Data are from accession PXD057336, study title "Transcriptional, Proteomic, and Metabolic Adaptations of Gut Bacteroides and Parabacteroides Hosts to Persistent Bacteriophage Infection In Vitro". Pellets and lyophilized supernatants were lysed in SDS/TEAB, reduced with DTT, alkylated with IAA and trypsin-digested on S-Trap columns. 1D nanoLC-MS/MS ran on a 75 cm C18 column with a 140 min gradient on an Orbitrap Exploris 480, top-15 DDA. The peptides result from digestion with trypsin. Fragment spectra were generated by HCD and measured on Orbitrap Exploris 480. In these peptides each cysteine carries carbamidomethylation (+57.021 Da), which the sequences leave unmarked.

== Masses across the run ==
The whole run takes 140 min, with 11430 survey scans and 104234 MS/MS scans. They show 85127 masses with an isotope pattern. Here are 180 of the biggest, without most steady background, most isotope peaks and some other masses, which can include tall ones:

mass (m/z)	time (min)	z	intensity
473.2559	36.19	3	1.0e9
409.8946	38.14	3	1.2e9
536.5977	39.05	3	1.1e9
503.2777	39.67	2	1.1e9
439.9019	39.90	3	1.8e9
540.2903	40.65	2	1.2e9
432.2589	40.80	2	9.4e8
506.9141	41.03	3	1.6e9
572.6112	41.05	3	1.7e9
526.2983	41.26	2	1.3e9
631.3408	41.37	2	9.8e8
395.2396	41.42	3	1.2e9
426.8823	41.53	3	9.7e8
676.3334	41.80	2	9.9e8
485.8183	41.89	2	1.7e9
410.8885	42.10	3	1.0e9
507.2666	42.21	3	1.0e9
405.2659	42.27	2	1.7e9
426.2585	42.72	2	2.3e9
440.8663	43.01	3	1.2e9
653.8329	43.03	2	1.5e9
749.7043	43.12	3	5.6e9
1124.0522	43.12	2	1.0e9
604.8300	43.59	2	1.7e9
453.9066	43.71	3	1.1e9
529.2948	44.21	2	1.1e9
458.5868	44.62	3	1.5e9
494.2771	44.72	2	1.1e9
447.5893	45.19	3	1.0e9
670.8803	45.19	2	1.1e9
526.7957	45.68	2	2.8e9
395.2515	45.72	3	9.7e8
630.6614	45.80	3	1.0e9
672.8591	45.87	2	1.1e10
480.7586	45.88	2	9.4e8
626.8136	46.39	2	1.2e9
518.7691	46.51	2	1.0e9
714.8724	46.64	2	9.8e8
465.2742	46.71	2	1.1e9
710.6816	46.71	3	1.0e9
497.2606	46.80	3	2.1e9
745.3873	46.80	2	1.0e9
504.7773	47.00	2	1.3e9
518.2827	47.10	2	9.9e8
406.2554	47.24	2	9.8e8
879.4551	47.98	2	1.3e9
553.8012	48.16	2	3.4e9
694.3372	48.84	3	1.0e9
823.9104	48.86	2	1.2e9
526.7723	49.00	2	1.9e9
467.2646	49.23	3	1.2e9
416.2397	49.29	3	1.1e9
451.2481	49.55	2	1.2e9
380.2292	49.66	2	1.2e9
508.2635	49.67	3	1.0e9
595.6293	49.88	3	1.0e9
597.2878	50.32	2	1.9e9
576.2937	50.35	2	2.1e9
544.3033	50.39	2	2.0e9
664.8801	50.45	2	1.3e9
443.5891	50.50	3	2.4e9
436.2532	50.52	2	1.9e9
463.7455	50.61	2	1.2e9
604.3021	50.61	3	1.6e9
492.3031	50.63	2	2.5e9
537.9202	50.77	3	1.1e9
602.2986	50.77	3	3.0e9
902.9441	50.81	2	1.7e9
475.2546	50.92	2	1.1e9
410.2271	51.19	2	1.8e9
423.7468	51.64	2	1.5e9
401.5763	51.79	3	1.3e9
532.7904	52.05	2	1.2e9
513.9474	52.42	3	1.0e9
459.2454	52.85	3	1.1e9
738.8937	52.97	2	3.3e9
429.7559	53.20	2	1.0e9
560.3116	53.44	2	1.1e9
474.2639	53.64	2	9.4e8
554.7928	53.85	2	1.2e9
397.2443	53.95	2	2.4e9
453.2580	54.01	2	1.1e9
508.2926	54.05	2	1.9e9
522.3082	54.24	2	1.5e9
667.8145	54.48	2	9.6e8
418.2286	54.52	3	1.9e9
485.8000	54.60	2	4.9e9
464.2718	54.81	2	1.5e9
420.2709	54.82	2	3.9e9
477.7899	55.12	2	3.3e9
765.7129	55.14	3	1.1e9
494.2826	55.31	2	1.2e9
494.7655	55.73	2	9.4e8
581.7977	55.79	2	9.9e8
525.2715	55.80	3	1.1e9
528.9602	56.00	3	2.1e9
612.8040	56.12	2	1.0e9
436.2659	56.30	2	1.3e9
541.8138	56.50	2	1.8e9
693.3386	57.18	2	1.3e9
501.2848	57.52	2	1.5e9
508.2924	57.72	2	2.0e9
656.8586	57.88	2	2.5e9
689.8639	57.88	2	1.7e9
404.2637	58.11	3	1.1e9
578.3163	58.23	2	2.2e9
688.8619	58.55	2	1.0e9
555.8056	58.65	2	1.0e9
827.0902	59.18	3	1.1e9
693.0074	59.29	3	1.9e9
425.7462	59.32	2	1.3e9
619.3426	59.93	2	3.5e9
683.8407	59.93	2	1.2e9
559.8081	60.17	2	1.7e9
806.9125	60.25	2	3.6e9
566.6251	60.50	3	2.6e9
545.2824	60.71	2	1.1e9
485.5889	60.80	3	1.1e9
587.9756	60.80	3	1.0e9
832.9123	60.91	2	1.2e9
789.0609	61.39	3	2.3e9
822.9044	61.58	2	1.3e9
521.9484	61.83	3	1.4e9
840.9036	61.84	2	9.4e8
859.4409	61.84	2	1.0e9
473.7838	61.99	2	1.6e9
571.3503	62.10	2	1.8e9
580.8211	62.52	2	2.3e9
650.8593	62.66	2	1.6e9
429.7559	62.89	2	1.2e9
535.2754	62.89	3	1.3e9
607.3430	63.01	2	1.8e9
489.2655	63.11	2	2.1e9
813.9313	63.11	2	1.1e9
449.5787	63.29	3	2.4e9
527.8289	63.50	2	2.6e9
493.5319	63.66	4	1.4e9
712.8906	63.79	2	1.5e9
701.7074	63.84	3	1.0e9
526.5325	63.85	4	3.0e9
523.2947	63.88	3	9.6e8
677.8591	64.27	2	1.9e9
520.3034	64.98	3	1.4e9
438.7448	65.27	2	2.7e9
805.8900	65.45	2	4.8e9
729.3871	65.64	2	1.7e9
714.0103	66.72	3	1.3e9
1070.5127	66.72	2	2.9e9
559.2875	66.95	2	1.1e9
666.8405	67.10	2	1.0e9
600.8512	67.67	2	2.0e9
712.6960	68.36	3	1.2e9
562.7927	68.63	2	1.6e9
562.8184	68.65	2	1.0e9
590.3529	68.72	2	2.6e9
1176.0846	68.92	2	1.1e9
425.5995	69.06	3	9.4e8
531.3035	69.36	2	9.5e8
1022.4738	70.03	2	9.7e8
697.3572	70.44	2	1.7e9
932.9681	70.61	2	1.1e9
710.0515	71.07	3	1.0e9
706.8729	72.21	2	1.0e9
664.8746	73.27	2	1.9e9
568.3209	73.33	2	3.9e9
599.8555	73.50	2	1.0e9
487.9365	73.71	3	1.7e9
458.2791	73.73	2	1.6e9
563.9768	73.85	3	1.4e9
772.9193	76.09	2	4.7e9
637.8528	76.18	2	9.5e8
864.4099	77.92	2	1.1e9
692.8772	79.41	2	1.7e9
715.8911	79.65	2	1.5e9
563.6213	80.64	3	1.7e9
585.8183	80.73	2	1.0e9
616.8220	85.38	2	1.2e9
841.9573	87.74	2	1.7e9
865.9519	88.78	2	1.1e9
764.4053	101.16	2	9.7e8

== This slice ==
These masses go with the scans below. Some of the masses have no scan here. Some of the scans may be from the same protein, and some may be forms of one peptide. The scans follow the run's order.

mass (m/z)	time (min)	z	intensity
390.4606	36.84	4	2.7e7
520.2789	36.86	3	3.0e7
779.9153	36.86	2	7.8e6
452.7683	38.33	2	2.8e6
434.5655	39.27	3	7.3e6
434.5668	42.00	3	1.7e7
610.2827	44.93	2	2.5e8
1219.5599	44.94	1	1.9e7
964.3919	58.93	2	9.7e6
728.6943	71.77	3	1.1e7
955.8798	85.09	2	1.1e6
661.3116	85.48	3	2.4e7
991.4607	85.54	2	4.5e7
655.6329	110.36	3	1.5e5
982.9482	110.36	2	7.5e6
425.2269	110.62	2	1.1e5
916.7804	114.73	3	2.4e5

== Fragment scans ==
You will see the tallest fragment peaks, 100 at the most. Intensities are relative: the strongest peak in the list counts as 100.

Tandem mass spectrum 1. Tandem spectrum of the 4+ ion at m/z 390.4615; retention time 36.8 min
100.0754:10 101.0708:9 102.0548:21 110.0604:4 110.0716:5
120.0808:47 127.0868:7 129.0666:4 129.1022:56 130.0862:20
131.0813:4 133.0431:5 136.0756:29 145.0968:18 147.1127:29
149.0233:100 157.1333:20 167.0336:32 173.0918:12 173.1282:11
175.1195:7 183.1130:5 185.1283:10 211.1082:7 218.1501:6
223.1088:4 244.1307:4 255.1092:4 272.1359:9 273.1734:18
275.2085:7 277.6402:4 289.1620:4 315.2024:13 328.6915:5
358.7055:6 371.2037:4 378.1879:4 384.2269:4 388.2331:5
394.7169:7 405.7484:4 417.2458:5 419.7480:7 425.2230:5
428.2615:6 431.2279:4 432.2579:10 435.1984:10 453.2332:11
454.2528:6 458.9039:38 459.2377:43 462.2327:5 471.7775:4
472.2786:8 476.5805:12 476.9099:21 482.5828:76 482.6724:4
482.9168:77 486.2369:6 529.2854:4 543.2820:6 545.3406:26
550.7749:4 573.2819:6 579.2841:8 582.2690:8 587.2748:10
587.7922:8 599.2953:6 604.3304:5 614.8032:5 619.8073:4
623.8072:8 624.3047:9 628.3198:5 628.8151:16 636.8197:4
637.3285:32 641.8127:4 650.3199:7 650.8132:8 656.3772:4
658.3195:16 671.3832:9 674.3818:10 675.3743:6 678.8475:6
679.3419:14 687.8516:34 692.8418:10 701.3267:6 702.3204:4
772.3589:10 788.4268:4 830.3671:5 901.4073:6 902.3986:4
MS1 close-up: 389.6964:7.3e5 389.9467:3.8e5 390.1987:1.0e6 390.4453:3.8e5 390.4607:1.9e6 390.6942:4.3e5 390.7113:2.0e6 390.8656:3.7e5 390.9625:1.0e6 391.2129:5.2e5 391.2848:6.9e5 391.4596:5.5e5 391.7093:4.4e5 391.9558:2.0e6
Peptide: IATVRDDNELREK (confidence 0.99)
From: DUF3795 domain-containing protein (BILFYP9_01383, A0A6N2T6Q2, Bacteroides intestinalis)
Peak labels: 147.1127 y1, 432.2579 y3, 545.3406 y4, 273.1734 y4++, 674.3818 y5, 788.4268 y6, 394.7169 y6++, 587.7922 y9++, 637.3285 y10++, 425.2230 y10+++, 687.8516 y11++, 458.9039 y11+++, 482.5828 y12+++, 185.1283 b2, 656.3772 b6, 328.6915 b6++, 129.1022 y1-H2O, 130.0862 y1-NH3, 579.2841 y9-NH3++, 628.3198 y10-H2O++, 628.8151 y10-NH3++, 678.8475 y11-H2O++, 679.3419 y11-NH3++, 157.1333 a2, 371.2037 int(VRD), 428.2615 int(ATVR), 102.0548 E immonium, 459.2377 y11+++ iso1, 482.9168 y12+++ iso1

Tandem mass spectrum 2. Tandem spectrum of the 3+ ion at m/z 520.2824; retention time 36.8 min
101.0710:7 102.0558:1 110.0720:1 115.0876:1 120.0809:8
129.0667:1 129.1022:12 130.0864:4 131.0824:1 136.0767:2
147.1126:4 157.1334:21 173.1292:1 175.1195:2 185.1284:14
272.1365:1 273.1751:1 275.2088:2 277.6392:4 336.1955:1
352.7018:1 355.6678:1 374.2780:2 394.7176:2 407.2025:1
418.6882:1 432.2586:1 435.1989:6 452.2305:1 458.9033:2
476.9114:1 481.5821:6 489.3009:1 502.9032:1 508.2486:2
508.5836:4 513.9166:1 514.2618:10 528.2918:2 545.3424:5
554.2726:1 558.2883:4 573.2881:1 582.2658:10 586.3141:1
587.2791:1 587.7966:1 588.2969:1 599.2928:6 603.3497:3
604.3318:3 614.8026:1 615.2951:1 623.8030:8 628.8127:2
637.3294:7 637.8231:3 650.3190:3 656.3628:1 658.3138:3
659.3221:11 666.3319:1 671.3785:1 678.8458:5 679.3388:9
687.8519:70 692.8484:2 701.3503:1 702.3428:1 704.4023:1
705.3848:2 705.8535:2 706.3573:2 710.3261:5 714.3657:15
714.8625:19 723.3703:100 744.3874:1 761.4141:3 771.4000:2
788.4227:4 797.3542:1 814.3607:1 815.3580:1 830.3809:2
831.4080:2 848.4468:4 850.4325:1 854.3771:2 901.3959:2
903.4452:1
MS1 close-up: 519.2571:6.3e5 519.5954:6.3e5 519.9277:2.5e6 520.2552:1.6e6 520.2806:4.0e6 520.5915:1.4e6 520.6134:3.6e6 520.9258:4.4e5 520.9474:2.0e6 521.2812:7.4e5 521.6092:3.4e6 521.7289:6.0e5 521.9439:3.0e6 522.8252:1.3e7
The same neutral mass as scan 1, at another charge and at about the same time. The peaks in common include scan 1's y4, y4++, y6, y6++, y9++, y10++, y11++ and y11+++.
Peptide: IATVRDDNELREK (confidence 0.90)
From: DUF3795 domain-containing protein (BILFYP9_01383, A0A6N2T6Q2, Bacteroides intestinalis)
Peak labels: 147.1126 y1, 432.2586 y3, 545.3424 y4, 273.1751 y4++, 788.4227 y6, 394.7176 y6++, 903.4452 y7, 452.2305 y7++, 587.7966 y9++, 637.3294 y10++, 687.8519 y11++, 458.9033 y11+++, 723.3703 y12++, 185.1284 b2, 771.4000 b7, 129.1022 y1-H2O, 130.0864 y1-NH3, 628.8127 y10-NH3++, 678.8458 y11-H2O++, 679.3388 y11-NH3++, 714.3657 y12-H2O++, 714.8625 y12-NH3++, 157.1334 a2, 102.0558 E immonium, 588.2969 y9++ iso1
Probably mixed in: DRYFQSGTNDVKK, 3+, precursor 519.93. Ions: 272.1365 b2, 275.2088 y2, 374.2780 y3, 435.1989 b3, 489.3009 y4, 582.2658 b4, 603.3497 y5, 710.3261 b5, 761.4141 y7, 797.3542 b6, 848.4468 y8, 854.3771 b7

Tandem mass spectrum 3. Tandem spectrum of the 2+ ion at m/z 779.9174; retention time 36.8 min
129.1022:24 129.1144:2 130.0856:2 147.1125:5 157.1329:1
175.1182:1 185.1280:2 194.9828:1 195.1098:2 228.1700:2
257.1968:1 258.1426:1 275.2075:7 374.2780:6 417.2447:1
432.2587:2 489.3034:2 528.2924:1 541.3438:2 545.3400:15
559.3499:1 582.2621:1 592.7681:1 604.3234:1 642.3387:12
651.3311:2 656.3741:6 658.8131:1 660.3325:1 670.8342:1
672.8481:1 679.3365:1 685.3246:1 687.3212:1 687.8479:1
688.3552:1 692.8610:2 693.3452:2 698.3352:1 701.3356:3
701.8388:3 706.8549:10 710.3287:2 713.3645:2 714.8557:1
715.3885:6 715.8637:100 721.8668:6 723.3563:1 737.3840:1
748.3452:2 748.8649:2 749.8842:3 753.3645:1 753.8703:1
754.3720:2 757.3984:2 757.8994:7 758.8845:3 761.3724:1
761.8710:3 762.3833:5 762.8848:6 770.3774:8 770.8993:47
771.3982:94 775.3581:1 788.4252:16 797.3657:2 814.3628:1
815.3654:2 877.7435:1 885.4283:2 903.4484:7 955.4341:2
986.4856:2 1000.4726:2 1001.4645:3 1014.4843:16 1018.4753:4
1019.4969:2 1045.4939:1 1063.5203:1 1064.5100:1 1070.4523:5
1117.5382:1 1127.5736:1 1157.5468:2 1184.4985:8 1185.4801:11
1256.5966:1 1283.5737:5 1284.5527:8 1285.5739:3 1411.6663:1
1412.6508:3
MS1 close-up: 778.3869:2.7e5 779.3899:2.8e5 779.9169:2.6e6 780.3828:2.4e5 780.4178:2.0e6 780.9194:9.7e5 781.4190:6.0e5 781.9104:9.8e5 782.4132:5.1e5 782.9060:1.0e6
Same neutral mass as scan 1, in a different charge state and at about the same time. Recurring here: that scan's b2, b6, y1, y3, y4, y6 and y11++.
Peptide: IATVRDDNELREK (confidence 0.90)
From: DUF3795 domain-containing protein (BILFYP9_01383, A0A6N2T6Q2, Bacteroides intestinalis)
Peak labels: 147.1125 y1, 432.2587 y3, 545.3400 y4, 788.4252 y6, 903.4484 y7, 1018.4753 y8, 687.8479 y11++, 185.1280 b2, 541.3438 b5, 656.3741 b6, 771.3982 b7, 885.4283 b8, 1014.4843 b9, 1127.5736 b10, 642.3387 b11++, 706.8549 b12++, 129.1022 y1-H2O, 130.0856 y1-NH3, 258.1426 y2-H2O, 1000.4726 y8-H2O, 1001.4645 y8-NH3, 1157.5468 y9-NH3, 679.3365 y11-NH3++, 714.8557 y12-NH3++, 754.3720 b7-NH3, 698.3352 b12-NH3++, 157.1329 a2, 986.4856 a9, 770.8993 parent-H2O++, 129.1144 R immonium, 688.3552 y11++ iso1
Probably mixed in: DRYFQSGTNDVKK, 2+, precursor 779.39. Ions: 275.2075 y2, 374.2780 y3, 489.3034 y4, 582.2621 b4, 710.3287 b5, 1184.4985 b10, 1411.6663 b12

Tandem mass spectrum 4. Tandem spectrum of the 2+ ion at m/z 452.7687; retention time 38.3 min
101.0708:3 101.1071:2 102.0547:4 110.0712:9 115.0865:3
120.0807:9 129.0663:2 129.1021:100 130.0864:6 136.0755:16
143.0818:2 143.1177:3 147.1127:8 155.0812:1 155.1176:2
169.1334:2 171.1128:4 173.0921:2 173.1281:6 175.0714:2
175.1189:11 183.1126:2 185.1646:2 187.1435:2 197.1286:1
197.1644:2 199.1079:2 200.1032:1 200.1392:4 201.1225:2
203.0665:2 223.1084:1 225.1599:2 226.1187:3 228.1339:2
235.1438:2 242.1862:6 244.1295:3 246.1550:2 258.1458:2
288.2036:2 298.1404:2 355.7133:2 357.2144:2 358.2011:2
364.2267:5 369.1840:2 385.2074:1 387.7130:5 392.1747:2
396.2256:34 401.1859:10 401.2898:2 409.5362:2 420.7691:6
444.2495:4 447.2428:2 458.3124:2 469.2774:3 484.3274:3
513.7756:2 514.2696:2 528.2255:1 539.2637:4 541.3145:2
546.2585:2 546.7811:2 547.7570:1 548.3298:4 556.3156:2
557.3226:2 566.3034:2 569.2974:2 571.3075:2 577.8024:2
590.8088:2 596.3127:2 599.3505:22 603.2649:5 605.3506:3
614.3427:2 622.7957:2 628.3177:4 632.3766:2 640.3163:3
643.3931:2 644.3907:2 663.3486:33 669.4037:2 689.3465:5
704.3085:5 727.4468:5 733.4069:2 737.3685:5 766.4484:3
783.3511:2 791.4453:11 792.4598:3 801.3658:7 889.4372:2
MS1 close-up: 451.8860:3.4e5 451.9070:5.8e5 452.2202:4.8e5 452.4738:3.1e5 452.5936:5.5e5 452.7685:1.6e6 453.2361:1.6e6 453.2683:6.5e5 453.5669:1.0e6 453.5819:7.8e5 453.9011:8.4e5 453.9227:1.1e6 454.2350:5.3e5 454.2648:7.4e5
Peptide: unidentified

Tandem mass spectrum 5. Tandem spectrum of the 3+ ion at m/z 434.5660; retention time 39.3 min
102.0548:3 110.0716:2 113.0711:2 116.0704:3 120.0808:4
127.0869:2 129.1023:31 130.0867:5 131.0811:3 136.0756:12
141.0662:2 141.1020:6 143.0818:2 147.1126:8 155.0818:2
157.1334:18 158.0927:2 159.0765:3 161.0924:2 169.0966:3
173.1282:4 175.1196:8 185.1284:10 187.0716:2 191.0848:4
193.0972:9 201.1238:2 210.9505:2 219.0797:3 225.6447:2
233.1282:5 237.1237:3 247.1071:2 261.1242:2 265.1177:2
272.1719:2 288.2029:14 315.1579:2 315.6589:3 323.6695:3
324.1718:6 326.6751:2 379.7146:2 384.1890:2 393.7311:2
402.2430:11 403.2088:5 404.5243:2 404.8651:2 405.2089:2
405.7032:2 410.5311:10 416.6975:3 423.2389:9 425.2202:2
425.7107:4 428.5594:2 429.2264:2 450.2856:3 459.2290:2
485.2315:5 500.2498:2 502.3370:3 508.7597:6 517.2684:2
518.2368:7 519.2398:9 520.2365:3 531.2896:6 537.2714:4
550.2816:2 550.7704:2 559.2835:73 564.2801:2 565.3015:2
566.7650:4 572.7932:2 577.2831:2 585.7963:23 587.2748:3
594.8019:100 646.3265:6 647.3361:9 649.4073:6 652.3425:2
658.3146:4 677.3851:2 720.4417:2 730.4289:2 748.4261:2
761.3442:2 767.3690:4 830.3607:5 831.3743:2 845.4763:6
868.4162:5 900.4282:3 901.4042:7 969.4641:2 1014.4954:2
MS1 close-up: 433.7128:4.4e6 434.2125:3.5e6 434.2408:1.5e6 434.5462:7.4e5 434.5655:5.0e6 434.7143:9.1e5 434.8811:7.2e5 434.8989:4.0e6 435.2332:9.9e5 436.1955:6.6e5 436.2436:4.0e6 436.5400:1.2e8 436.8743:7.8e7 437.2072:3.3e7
Relative to scan 1, this peptide measures about 257.14 Da lighter. The peaks in common include scan 1's b2. Shifted by that mass, divided by the ion's charge: that scan's y3 to 175.1196 (y1 here), y4 to 288.2029 (y2 here), y6 to 531.2896 (y4 here), y9++ to 459.2290 (y7++ here), y10++ to 508.7597 (y8++ here).
Peptide: IATVRDDNELR (confidence 0.99)
From: DUF3795 domain-containing protein (BILFYP9_01383, A0A6N2T6Q2, Bacteroides intestinalis)
Peak labels: 175.1196 y1, 288.2029 y2, 531.2896 y4, 761.3442 y6, 459.2290 y7++, 508.7597 y8++, 559.2835 y9++, 594.8019 y10++, 185.1284 b2, 1014.4954 b9, 158.0927 y1-NH3, 500.2498 y8-NH3++, 550.2816 y9-H2O++, 550.7704 y9-NH3++, 585.7963 y10-H2O++, 868.4162 b8-NH3, 157.1334 a2, 428.5594 parent-H2O+++, 173.1282 int(TV-CO), 201.1238 int(TV), 102.0548 E immonium

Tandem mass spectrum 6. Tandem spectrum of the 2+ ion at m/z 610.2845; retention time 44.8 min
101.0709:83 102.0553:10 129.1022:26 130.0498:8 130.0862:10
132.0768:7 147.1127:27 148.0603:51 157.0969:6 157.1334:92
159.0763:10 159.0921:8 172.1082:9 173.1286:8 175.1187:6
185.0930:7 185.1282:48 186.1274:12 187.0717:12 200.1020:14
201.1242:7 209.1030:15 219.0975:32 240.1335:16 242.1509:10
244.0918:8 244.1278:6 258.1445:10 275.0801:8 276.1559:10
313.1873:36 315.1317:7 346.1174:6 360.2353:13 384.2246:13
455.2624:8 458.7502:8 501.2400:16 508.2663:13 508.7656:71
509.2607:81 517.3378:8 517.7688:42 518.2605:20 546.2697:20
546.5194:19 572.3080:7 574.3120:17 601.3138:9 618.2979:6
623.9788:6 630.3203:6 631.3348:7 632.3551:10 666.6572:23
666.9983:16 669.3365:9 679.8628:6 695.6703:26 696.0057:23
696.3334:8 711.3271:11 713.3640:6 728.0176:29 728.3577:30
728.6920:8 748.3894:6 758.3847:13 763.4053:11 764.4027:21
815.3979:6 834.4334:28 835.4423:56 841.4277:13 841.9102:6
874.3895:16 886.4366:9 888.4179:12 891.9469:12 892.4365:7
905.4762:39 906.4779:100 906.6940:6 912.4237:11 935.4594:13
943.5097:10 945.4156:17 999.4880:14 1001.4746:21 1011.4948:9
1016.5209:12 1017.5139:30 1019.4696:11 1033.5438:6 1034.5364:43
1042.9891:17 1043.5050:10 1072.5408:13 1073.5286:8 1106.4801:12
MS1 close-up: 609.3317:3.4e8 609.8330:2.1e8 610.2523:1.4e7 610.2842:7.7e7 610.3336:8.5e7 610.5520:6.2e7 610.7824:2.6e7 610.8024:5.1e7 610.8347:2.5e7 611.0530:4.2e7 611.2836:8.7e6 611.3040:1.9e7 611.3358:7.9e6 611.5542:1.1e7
Peptide: LSKENWGADAE (confidence 0.90)
From: Pyruvate:ferredoxin (Flavodoxin) oxidoreductase (nifJ, A0AAQ0LLQ6, Bacteroides intestinalis)
Peak labels: 148.0603 y1, 219.0975 y2, 1106.4801 y10, 201.1242 b2, 572.3080 b5, 758.3847 b6, 815.3979 b7, 886.4366 b8, 1001.4746 b9, 501.2400 b9++, 130.0498 y1-H2O, 173.1286 a2, 102.0553 E immonium, 159.0921 W immonium
Probably mixed in: ALQAAMDKIEK, 2+, precursor 609.33. Ions: 147.1127 y1, 185.1282 b2, 276.1559 y2, 313.1873 b3, 384.2246 b4, 455.2624 b5, 517.3378 y4, 763.4053 y6, 905.4762 y8, 1033.5438 y9

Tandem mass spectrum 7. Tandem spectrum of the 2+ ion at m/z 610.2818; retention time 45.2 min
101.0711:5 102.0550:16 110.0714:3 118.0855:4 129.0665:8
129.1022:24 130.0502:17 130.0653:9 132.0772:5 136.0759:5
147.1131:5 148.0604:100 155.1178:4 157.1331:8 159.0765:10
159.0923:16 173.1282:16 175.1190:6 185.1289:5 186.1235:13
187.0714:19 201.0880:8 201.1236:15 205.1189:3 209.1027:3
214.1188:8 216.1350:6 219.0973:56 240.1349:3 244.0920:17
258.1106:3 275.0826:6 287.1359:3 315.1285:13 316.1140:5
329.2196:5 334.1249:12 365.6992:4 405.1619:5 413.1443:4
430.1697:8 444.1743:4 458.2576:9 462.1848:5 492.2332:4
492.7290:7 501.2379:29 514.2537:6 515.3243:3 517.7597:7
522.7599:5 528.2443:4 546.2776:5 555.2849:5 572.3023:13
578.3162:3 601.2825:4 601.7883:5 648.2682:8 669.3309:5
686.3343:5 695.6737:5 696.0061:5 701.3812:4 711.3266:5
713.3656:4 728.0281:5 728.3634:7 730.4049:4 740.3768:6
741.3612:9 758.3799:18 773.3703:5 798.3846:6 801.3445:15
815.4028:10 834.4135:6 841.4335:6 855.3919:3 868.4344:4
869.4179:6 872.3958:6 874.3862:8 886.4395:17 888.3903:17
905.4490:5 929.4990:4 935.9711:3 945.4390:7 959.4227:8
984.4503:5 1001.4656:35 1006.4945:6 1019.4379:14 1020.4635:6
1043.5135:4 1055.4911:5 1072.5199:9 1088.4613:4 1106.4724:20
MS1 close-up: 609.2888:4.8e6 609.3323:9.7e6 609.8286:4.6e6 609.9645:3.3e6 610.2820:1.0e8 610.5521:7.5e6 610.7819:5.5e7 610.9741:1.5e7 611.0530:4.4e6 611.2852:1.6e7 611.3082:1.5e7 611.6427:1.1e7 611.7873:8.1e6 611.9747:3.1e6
Same precursor as scan 6 and at about the same time. Shared peaks include scan 6's b6, b7, b8, b9, b9++, y1, y2 and y10.
Peptide: LSKENWGADAE (confidence 0.99)
From: Pyruvate:ferredoxin (Flavodoxin) oxidoreductase (nifJ, A0AAQ0LLQ6, Bacteroides intestinalis)
Peak labels: 148.0604 y1, 219.0973 y2, 334.1249 y3, 405.1619 y4, 462.1848 y5, 648.2682 y6, 1019.4379 y9, 1106.4724 y10, 201.1236 b2, 329.2196 b3, 458.2576 b4, 572.3023 b5, 758.3799 b6, 815.4028 b7, 886.4395 b8, 1001.4656 b9, 501.2379 b9++, 130.0502 y1-H2O, 201.0880 y2-H2O, 316.1140 y3-H2O, 444.1743 y5-H2O, 1088.4613 y10-H2O, 555.2849 b5-NH3, 740.3768 b6-H2O, 741.3612 b6-NH3, 798.3846 b7-NH3, 868.4344 b8-H2O, 869.4179 b8-NH3, 984.4503 b9-NH3, 492.2332 b9-H2O++, 492.7290 b9-NH3++, 1055.4911 b10-NH3, 528.2443 b10-NH3++, 173.1282 a2, 601.2825 parent-H2O++, 101.0711 int(GA-CO), 129.0665 int(GA), 159.0765 int(AD-CO), 187.0714 int(AD), 216.1350 int(SK), 244.0920 int(EN), 258.1106 int(ADA), 315.1285 int(GADA), 430.1697 int(ENW), 102.0550 E immonium, 159.0923 W immonium, 601.7883 parent-H2O++ iso1

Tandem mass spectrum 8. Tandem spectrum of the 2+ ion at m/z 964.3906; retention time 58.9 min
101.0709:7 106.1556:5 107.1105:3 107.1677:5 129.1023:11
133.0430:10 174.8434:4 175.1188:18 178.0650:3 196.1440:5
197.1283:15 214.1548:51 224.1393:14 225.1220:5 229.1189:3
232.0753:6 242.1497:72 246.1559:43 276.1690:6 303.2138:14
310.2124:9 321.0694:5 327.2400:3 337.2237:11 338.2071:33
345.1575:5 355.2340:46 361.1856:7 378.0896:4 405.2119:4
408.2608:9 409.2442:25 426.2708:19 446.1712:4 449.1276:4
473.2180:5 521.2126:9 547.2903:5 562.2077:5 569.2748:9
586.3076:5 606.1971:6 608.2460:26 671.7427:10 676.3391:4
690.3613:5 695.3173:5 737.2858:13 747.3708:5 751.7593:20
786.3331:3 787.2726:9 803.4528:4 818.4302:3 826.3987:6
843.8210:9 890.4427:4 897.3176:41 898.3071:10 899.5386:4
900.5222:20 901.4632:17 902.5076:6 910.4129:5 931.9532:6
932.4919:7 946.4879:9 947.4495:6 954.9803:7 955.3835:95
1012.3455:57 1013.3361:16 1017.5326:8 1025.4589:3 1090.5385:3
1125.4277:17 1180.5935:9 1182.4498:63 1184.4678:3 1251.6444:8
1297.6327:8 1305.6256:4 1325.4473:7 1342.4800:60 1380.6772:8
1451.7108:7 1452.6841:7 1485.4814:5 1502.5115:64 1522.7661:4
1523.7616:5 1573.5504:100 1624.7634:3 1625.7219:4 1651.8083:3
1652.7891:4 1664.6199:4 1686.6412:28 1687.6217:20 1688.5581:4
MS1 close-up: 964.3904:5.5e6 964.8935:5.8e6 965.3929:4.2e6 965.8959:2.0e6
Peptide: QLIACCGLDCESCDAR (confidence 0.99)
From: DUF3795 domain-containing protein (BILFYP9_01383, A0A6N2T6Q2, Bacteroides intestinalis)
Peak labels: 175.1188 y1, 246.1559 y2, 361.1856 y3, 521.2126 y4, 608.2460 y5, 737.2858 y6, 897.3176 y7, 1012.3455 y8, 1125.4277 y9, 1182.4498 y10, 1342.4800 y11, 671.7427 y11++, 1502.5115 y12, 751.7593 y12++, 1573.5504 y13, 787.2726 y13++, 1686.6412 y14, 843.8210 y14++, 242.1497 b2, 355.2340 b3, 426.2708 b4, 1325.4473 y11-NH3, 1485.4814 y12-NH3, 224.1393 b2-H2O, 225.1220 b2-NH3, 337.2237 b3-H2O, 338.2071 b3-NH3, 408.2608 b4-H2O, 409.2442 b4-NH3, 569.2748 b5-NH3, 786.3331 b7-NH3, 1664.6199 b14-H2O, 101.0709 a1, 214.1548 a2, 327.2400 a3, 955.3835 parent-H2O++, 229.1189 int(LD), 232.0753 int(AC), 321.0694 int(CC), 345.1575 int(IAC), 378.0896 int(CCG), 446.1712 int(CGLD), 449.1276 int(ACCG), 133.0430 C(cam) immonium

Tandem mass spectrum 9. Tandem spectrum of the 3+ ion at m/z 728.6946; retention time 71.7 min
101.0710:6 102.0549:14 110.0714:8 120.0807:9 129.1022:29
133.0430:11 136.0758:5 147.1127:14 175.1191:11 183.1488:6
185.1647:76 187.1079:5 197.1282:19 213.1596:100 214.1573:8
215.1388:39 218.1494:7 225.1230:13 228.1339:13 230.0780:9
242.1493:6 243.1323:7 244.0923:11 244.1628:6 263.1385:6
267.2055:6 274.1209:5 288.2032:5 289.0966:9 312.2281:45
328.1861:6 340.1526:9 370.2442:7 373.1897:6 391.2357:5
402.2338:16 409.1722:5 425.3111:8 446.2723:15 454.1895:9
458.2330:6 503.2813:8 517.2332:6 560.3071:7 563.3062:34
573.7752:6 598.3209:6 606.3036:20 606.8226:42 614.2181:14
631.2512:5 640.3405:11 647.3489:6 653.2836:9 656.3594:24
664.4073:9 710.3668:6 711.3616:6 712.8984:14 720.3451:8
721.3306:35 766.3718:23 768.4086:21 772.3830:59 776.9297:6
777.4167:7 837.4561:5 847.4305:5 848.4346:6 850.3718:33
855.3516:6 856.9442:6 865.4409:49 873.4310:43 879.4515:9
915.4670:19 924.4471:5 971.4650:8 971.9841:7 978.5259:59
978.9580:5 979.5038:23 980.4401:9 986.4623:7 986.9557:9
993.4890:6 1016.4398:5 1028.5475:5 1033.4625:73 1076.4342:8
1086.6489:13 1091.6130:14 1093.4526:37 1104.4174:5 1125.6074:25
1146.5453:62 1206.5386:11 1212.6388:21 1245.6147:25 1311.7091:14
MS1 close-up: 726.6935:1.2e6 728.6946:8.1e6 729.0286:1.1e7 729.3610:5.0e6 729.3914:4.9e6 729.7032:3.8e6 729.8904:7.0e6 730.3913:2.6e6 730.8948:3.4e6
Peptide: ELDNCQIVSPIFQHTPSAK (confidence 0.99)
From: DUF3795 domain-containing protein (BILFYP9_01383, A0A6N2T6Q2, Bacteroides intestinalis)
Peak labels: 147.1127 y1, 218.1494 y2, 402.2338 y4, 503.2813 y5, 640.3405 y6, 768.4086 y7, 915.4670 y8, 458.2330 y8++, 1028.5475 y9, 1125.6074 y10, 563.3062 y10++, 1212.6388 y11, 606.8226 y11++, 1311.7091 y12, 656.3594 y12++, 712.8984 y13++, 776.9297 y14++, 856.9442 y15++, 971.4650 y17++, 243.1323 b2, 129.1022 y1-H2O, 647.3489 y12-H2O++, 848.4346 y15-NH3++, 225.1230 b2-H2O, 340.1526 b3-H2O, 454.1895 b4-H2O, 614.2181 b5-H2O, 102.0549 a1, 215.1388 a2, 101.0710 Q immonium, 110.0714 H immonium, 120.0807 F immonium, 133.0430 C(cam) immonium
Probably mixed in: LVDVSHDVIINEEDCGTLR, 3+, precursor 728.69. Ions: 175.1191 y1, 213.1596 b2, 288.2032 y2, 328.1861 b3, 446.2723 y4, 606.3036 y5, 721.3306 y6, 766.3718 b7, 850.3718 y7, 865.4409 b8, 978.5259 b9, 1091.6130 b10, 1093.4526 y9, 1206.5386 y10

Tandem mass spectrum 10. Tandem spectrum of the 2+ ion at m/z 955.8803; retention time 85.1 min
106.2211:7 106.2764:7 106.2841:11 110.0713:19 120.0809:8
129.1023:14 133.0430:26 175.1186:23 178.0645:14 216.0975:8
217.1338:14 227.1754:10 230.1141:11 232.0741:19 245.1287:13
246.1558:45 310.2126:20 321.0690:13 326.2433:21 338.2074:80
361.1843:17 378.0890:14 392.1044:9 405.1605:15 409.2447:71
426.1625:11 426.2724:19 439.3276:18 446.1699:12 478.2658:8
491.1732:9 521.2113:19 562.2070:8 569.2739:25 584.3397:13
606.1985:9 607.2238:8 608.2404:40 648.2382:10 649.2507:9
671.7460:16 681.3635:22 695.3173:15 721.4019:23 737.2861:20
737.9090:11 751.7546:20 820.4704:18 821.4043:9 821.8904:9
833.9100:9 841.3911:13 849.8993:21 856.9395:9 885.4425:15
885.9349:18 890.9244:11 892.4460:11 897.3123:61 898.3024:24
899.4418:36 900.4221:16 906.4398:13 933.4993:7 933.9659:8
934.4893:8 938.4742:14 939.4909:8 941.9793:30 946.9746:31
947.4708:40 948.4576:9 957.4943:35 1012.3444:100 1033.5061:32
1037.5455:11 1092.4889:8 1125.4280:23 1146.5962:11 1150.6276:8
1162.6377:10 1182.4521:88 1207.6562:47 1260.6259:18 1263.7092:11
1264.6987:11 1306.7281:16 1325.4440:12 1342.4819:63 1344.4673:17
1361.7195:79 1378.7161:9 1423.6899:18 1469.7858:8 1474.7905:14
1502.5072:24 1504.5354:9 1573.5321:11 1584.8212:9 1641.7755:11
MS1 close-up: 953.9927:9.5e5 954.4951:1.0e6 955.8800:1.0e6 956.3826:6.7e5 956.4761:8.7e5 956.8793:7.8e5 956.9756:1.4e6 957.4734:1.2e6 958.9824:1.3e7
Compared with scan 8, the neutral mass is about 17.02 Da lighter. Recurring here: scan 8's y8, y9, y10, y11, y11++, y12, y12++ and y13. Moved by the same mass: scan 8's b3 to 338.2074, b4 to 409.2447.
Peptide: [Gln->pyro-Glu]-QLIACCGLDCESCDAR (confidence 0.99)
From: DUF3795 domain-containing protein (BILFYP9_01383, A0A6N2T6Q2, Bacteroides intestinalis)
Peak labels: 175.1186 y1, 246.1558 y2, 361.1843 y3, 521.2113 y4, 608.2404 y5, 737.2861 y6, 897.3123 y7, 1012.3444 y8, 1125.4280 y9, 1182.4521 y10, 1342.4819 y11, 671.7460 y11++, 1502.5072 y12, 751.7546 y12++, 1573.5321 y13, 338.2074 b3, 409.2447 b4, 569.2739 b5, 1325.4440 y11-NH3, 310.2126 a3, 378.0890 int(CCG), 392.1044 int(ACC), 446.1699 int(CGLD), 491.1732 int(CCGL), 133.0430 C(cam) immonium

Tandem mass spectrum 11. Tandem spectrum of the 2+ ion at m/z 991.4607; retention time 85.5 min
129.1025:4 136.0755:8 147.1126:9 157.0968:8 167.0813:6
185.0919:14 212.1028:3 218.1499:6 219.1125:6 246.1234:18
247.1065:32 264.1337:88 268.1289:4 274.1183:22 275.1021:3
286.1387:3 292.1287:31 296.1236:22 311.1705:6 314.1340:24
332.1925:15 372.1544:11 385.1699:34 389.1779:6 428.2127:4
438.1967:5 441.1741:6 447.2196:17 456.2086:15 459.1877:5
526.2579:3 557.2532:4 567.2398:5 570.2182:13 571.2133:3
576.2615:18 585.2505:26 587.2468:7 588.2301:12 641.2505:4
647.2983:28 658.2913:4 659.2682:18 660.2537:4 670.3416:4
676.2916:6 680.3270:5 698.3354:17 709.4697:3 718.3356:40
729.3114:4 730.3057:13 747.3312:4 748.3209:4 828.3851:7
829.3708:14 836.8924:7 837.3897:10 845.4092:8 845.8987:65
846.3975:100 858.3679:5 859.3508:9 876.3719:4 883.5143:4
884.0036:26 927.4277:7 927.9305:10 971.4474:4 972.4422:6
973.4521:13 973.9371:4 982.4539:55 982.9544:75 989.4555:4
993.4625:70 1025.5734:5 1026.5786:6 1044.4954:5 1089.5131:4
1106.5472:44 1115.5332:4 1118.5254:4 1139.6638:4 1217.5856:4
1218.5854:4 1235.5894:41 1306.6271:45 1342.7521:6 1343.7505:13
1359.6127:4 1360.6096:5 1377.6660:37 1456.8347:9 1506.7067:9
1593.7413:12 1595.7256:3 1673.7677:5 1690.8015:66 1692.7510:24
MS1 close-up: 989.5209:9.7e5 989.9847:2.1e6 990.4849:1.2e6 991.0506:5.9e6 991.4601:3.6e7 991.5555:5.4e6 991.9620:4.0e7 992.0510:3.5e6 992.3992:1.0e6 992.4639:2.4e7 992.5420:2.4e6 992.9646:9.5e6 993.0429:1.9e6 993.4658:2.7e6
Peptide: QYPSEAAELFQAAEDNAK (confidence 0.99)
From: Pyruvate:ferredoxin (Flavodoxin) oxidoreductase (nifJ, A0AAQ0LLQ6, Bacteroides intestinalis)
Peak labels: 147.1126 y1, 218.1499 y2, 332.1925 y3, 447.2196 y4, 576.2615 y5, 647.2983 y6, 718.3356 y7, 846.3975 y8, 993.4625 y9, 1106.5472 y10, 1235.5894 y11, 1306.6271 y12, 1377.6660 y13, 1506.7067 y14, 1593.7413 y15, 1690.8015 y16, 845.8987 y16++, 927.4277 y17++, 292.1287 b2, 389.1779 b3, 676.2916 b6, 747.3312 b7, 876.3719 b8, 989.4555 b9, 129.1025 y1-H2O, 828.3851 y8-H2O, 829.3708 y8-NH3, 1089.5131 y10-NH3, 1217.5856 y11-H2O, 680.3270 y13-H2O++, 1673.7677 y16-NH3, 836.8924 y16-H2O++, 837.3897 y16-NH3++, 274.1183 b2-H2O, 275.1021 b2-NH3, 372.1544 b3-NH3, 459.1877 b4-NH3, 587.2468 b5-H2O, 588.2301 b5-NH3, 659.2682 b6-NH3, 730.3057 b7-NH3, 858.3679 b8-H2O, 859.3508 b8-NH3, 971.4474 b9-H2O, 264.1337 a2, 982.4539 parent-H2O++, 982.9544 parent-NH3++, 157.0968 int(PS-CO), 167.0813 int(PS-H2O), 185.0919 int(PS), 296.1236 int(PSE-H2O), 314.1340 int(PSE), 385.1699 int(PSEA), 456.2086 int(PSEAA), 585.2505 int(PSEAAE), 136.0755 Y immonium, 927.9305 y17++ iso1, 1218.5854 y11-H2O iso1
Probably mixed in: NTPNVIGFLGGSDKPVPLR, 2+, precursor 991.05. Ions: 526.2579 b5, 709.4697 y6, 1025.5734 y10, 1342.7521 y13

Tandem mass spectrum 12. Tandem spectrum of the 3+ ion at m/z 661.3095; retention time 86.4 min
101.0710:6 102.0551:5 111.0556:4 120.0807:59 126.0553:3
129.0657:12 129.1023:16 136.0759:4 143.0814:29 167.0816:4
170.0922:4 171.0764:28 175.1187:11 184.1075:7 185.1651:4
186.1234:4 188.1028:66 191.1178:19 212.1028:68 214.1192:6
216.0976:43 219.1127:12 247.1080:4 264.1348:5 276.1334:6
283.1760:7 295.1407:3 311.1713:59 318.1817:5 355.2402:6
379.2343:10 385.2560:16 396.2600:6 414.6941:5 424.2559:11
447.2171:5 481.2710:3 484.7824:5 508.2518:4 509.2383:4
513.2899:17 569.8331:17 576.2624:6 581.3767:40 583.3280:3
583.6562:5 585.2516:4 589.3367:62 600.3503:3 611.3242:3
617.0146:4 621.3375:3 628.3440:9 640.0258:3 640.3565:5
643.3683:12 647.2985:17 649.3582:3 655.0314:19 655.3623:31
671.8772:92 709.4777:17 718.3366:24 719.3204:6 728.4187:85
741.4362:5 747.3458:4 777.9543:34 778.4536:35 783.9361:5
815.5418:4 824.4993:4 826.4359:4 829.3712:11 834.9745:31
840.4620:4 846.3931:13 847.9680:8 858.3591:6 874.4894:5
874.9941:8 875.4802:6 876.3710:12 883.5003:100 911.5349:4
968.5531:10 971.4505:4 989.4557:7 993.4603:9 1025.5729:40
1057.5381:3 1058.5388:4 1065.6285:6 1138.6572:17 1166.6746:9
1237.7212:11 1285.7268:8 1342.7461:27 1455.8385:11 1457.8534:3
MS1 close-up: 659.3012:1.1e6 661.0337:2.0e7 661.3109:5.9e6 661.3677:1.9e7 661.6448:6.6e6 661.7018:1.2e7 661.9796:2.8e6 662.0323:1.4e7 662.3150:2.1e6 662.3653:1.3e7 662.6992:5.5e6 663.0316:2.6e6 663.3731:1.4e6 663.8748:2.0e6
The same neutral mass as scan 11, in a different charge state. Shared peaks include that scan's b8, b9, y4, y5, y6, y7, y8 and y9.
Peptide: QYPSEAAELFQAAEDNAK (confidence 0.90)
From: Pyruvate:ferredoxin (Flavodoxin) oxidoreductase (nifJ, A0AAQ0LLQ6, Bacteroides intestinalis)
Peak labels: 447.2171 y4, 576.2624 y5, 647.2985 y6, 718.3366 y7, 846.3931 y8, 993.4603 y9, 876.3710 b8, 989.4557 b9, 129.1023 y1-H2O, 829.3712 y8-NH3, 414.6941 y8-H2O++, 858.3591 b8-H2O, 971.4505 b9-H2O, 101.0710 a1, 264.1348 a2, 102.0551 E immonium, 120.0807 F immonium, 136.0759 Y immonium
Probably mixed in: NTPNVIGFLGGSDKPVPLR, 3+, precursor 661.03. Ions: 175.1187 y1, 216.0976 b2, 385.2560 y3, 581.3767 y5, 824.4993 y7, 911.5349 y8, 968.5531 y9, 1025.5729 y10, 1138.6572 y11, 1285.7268 y12, 1342.7461 y13

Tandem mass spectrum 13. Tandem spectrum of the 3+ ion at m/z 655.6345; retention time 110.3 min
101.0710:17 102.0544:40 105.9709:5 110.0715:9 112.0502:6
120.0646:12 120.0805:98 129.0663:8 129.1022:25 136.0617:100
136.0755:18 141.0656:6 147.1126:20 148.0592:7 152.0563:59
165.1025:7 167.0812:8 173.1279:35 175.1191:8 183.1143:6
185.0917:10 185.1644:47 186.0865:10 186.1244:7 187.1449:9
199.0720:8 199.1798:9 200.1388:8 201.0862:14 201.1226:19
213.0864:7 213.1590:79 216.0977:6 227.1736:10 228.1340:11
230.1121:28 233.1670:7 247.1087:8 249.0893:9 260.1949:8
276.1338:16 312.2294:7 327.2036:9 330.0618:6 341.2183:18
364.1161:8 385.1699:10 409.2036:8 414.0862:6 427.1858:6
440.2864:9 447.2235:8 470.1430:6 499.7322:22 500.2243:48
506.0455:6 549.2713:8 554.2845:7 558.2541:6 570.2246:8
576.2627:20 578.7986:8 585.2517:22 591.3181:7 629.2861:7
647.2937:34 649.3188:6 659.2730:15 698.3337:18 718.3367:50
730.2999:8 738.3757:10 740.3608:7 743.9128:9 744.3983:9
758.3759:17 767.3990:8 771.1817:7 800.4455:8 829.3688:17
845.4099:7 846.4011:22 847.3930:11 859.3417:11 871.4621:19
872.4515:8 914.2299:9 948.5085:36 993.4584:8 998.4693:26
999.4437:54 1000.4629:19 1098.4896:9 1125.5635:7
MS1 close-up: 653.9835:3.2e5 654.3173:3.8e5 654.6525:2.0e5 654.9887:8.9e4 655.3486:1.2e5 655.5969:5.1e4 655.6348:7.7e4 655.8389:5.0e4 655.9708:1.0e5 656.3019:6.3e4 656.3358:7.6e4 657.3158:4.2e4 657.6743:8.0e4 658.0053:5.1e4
Against scan 12, this peptide measures about 17.02 Da lighter. Recurring here: that scan's y4, y5, y6, y7, y8 and y9. Shifted by that mass: scan 12's b8 to 859.3417.
Peptide: [Gln->pyro-Glu]-QYPSEAAELFQAAEDNAK (confidence 0.99)
From: Pyruvate:ferredoxin (Flavodoxin) oxidoreductase (nifJ, A0AAQ0LLQ6, Bacteroides intestinalis)
Peak labels: 147.1126 y1, 447.2235 y4, 576.2627 y5, 647.2937 y6, 718.3367 y7, 846.4011 y8, 993.4584 y9, 659.2730 b6, 730.2999 b7, 859.3417 b8, 129.1022 y1-H2O, 200.1388 y2-H2O, 201.1226 y2-NH3, 558.2541 y5-H2O, 629.2861 y6-H2O, 829.3688 y8-NH3, 570.2246 b5-H2O, 247.1087 a2, 385.1699 int(PSEA), 585.2517 int(PSEAAE), 101.0710 Q immonium, 102.0544 E immonium, 120.0805 F immonium, 136.0755 Y immonium

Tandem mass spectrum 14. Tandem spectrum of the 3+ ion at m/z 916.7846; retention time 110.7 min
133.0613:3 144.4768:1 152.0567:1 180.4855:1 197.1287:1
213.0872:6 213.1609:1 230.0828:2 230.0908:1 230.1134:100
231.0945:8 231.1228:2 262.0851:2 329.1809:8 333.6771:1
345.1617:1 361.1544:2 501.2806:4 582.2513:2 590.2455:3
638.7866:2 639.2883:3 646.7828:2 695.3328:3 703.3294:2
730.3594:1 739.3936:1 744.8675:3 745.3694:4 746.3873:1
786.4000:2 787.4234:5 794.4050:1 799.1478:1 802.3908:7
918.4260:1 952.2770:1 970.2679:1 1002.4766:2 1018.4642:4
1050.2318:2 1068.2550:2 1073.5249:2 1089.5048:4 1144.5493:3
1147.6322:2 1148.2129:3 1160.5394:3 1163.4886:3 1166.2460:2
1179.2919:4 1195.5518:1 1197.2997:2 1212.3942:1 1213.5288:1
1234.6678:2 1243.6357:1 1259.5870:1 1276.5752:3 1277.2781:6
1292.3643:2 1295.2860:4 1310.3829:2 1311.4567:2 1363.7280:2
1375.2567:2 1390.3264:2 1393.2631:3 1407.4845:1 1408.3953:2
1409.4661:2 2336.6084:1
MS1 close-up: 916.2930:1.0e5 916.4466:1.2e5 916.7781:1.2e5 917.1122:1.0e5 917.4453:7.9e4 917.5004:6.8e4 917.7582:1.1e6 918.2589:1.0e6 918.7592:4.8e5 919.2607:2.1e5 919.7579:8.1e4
Peptide: unknown
Seems to contain ions of: NM[Oxidation]VTGAAQMDGAIIVVAATDGPM[Oxidation]PQTR, 3+, precursor 916.44. Ions: 262.0851 b2, 361.1544 b3, 501.2806 y4, 745.3694 y6, 802.3908 y7, 1018.4642 y9, 1089.5048 y10, 1160.5394 y11, 1163.4886 b12

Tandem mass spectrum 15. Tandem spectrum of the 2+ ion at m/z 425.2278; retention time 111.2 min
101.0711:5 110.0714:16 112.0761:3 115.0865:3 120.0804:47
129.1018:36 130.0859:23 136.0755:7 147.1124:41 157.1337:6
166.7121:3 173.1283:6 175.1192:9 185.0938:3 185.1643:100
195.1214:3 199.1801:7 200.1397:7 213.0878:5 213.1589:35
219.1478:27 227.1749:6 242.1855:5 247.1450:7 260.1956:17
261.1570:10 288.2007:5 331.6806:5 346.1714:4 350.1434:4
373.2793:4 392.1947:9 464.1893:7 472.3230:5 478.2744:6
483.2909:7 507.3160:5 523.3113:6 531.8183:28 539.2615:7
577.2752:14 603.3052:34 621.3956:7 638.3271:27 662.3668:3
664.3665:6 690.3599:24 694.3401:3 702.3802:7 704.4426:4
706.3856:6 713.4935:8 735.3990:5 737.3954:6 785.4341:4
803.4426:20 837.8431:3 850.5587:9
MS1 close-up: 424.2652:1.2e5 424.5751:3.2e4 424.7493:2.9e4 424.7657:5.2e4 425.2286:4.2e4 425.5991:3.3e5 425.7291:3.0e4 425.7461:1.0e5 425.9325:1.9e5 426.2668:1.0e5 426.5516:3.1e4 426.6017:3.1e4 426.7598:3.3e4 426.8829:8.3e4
Peptide: not identified

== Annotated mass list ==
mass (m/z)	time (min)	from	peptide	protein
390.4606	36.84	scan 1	IATVRDDNELREK	DUF3795 domain-containing protein (A0A6N2T6Q2)
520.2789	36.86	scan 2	IATVRDDNELREK	DUF3795 domain-containing protein (A0A6N2T6Q2)
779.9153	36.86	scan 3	IATVRDDNELREK	DUF3795 domain-containing protein (A0A6N2T6Q2)
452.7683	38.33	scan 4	no label	-
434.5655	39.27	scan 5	IATVRDDNELR	DUF3795 domain-containing protein (A0A6N2T6Q2)
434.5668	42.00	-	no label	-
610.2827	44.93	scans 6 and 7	LSKENWGADAE	nifJ
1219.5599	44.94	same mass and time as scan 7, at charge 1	LSKENWGADAE	nifJ
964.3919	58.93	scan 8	QLIACCGLDCESCDAR	DUF3795 domain-containing protein (A0A6N2T6Q2)
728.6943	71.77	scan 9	ELDNCQIVSPIFQHTPSAK	DUF3795 domain-containing protein (A0A6N2T6Q2)
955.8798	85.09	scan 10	[Gln->pyro-Glu]-QLIACCGLDCESCDAR	DUF3795 domain-containing protein (A0A6N2T6Q2)
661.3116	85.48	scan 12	QYPSEAAELFQAAEDNAK	nifJ
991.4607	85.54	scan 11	QYPSEAAELFQAAEDNAK	nifJ
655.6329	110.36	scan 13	[Gln->pyro-Glu]-QYPSEAAELFQAAEDNAK	nifJ
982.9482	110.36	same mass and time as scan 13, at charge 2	[Gln->pyro-Glu]-QYPSEAAELFQAAEDNAK	nifJ
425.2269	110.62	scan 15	no label	-
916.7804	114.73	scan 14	no label	-

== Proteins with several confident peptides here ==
- Scans 1, 2, 3, 5, 8, 9 and 10: 4 peptides of DUF3795 domain-containing protein (BILFYP9_01383, A0A6N2T6Q2, Bacteroides intestinalis). These scans cover residues 26-54 and 111-129 of its 133 residues.
- Scans 6, 7, 11, 12 and 13: 2 peptides of Pyruvate:ferredoxin (Flavodoxin) oxidoreductase (nifJ, A0AAQ0LLQ6, Bacteroides intestinalis). These scans cover residues 1149-1166 and 1175-1185 of its 1185 residues.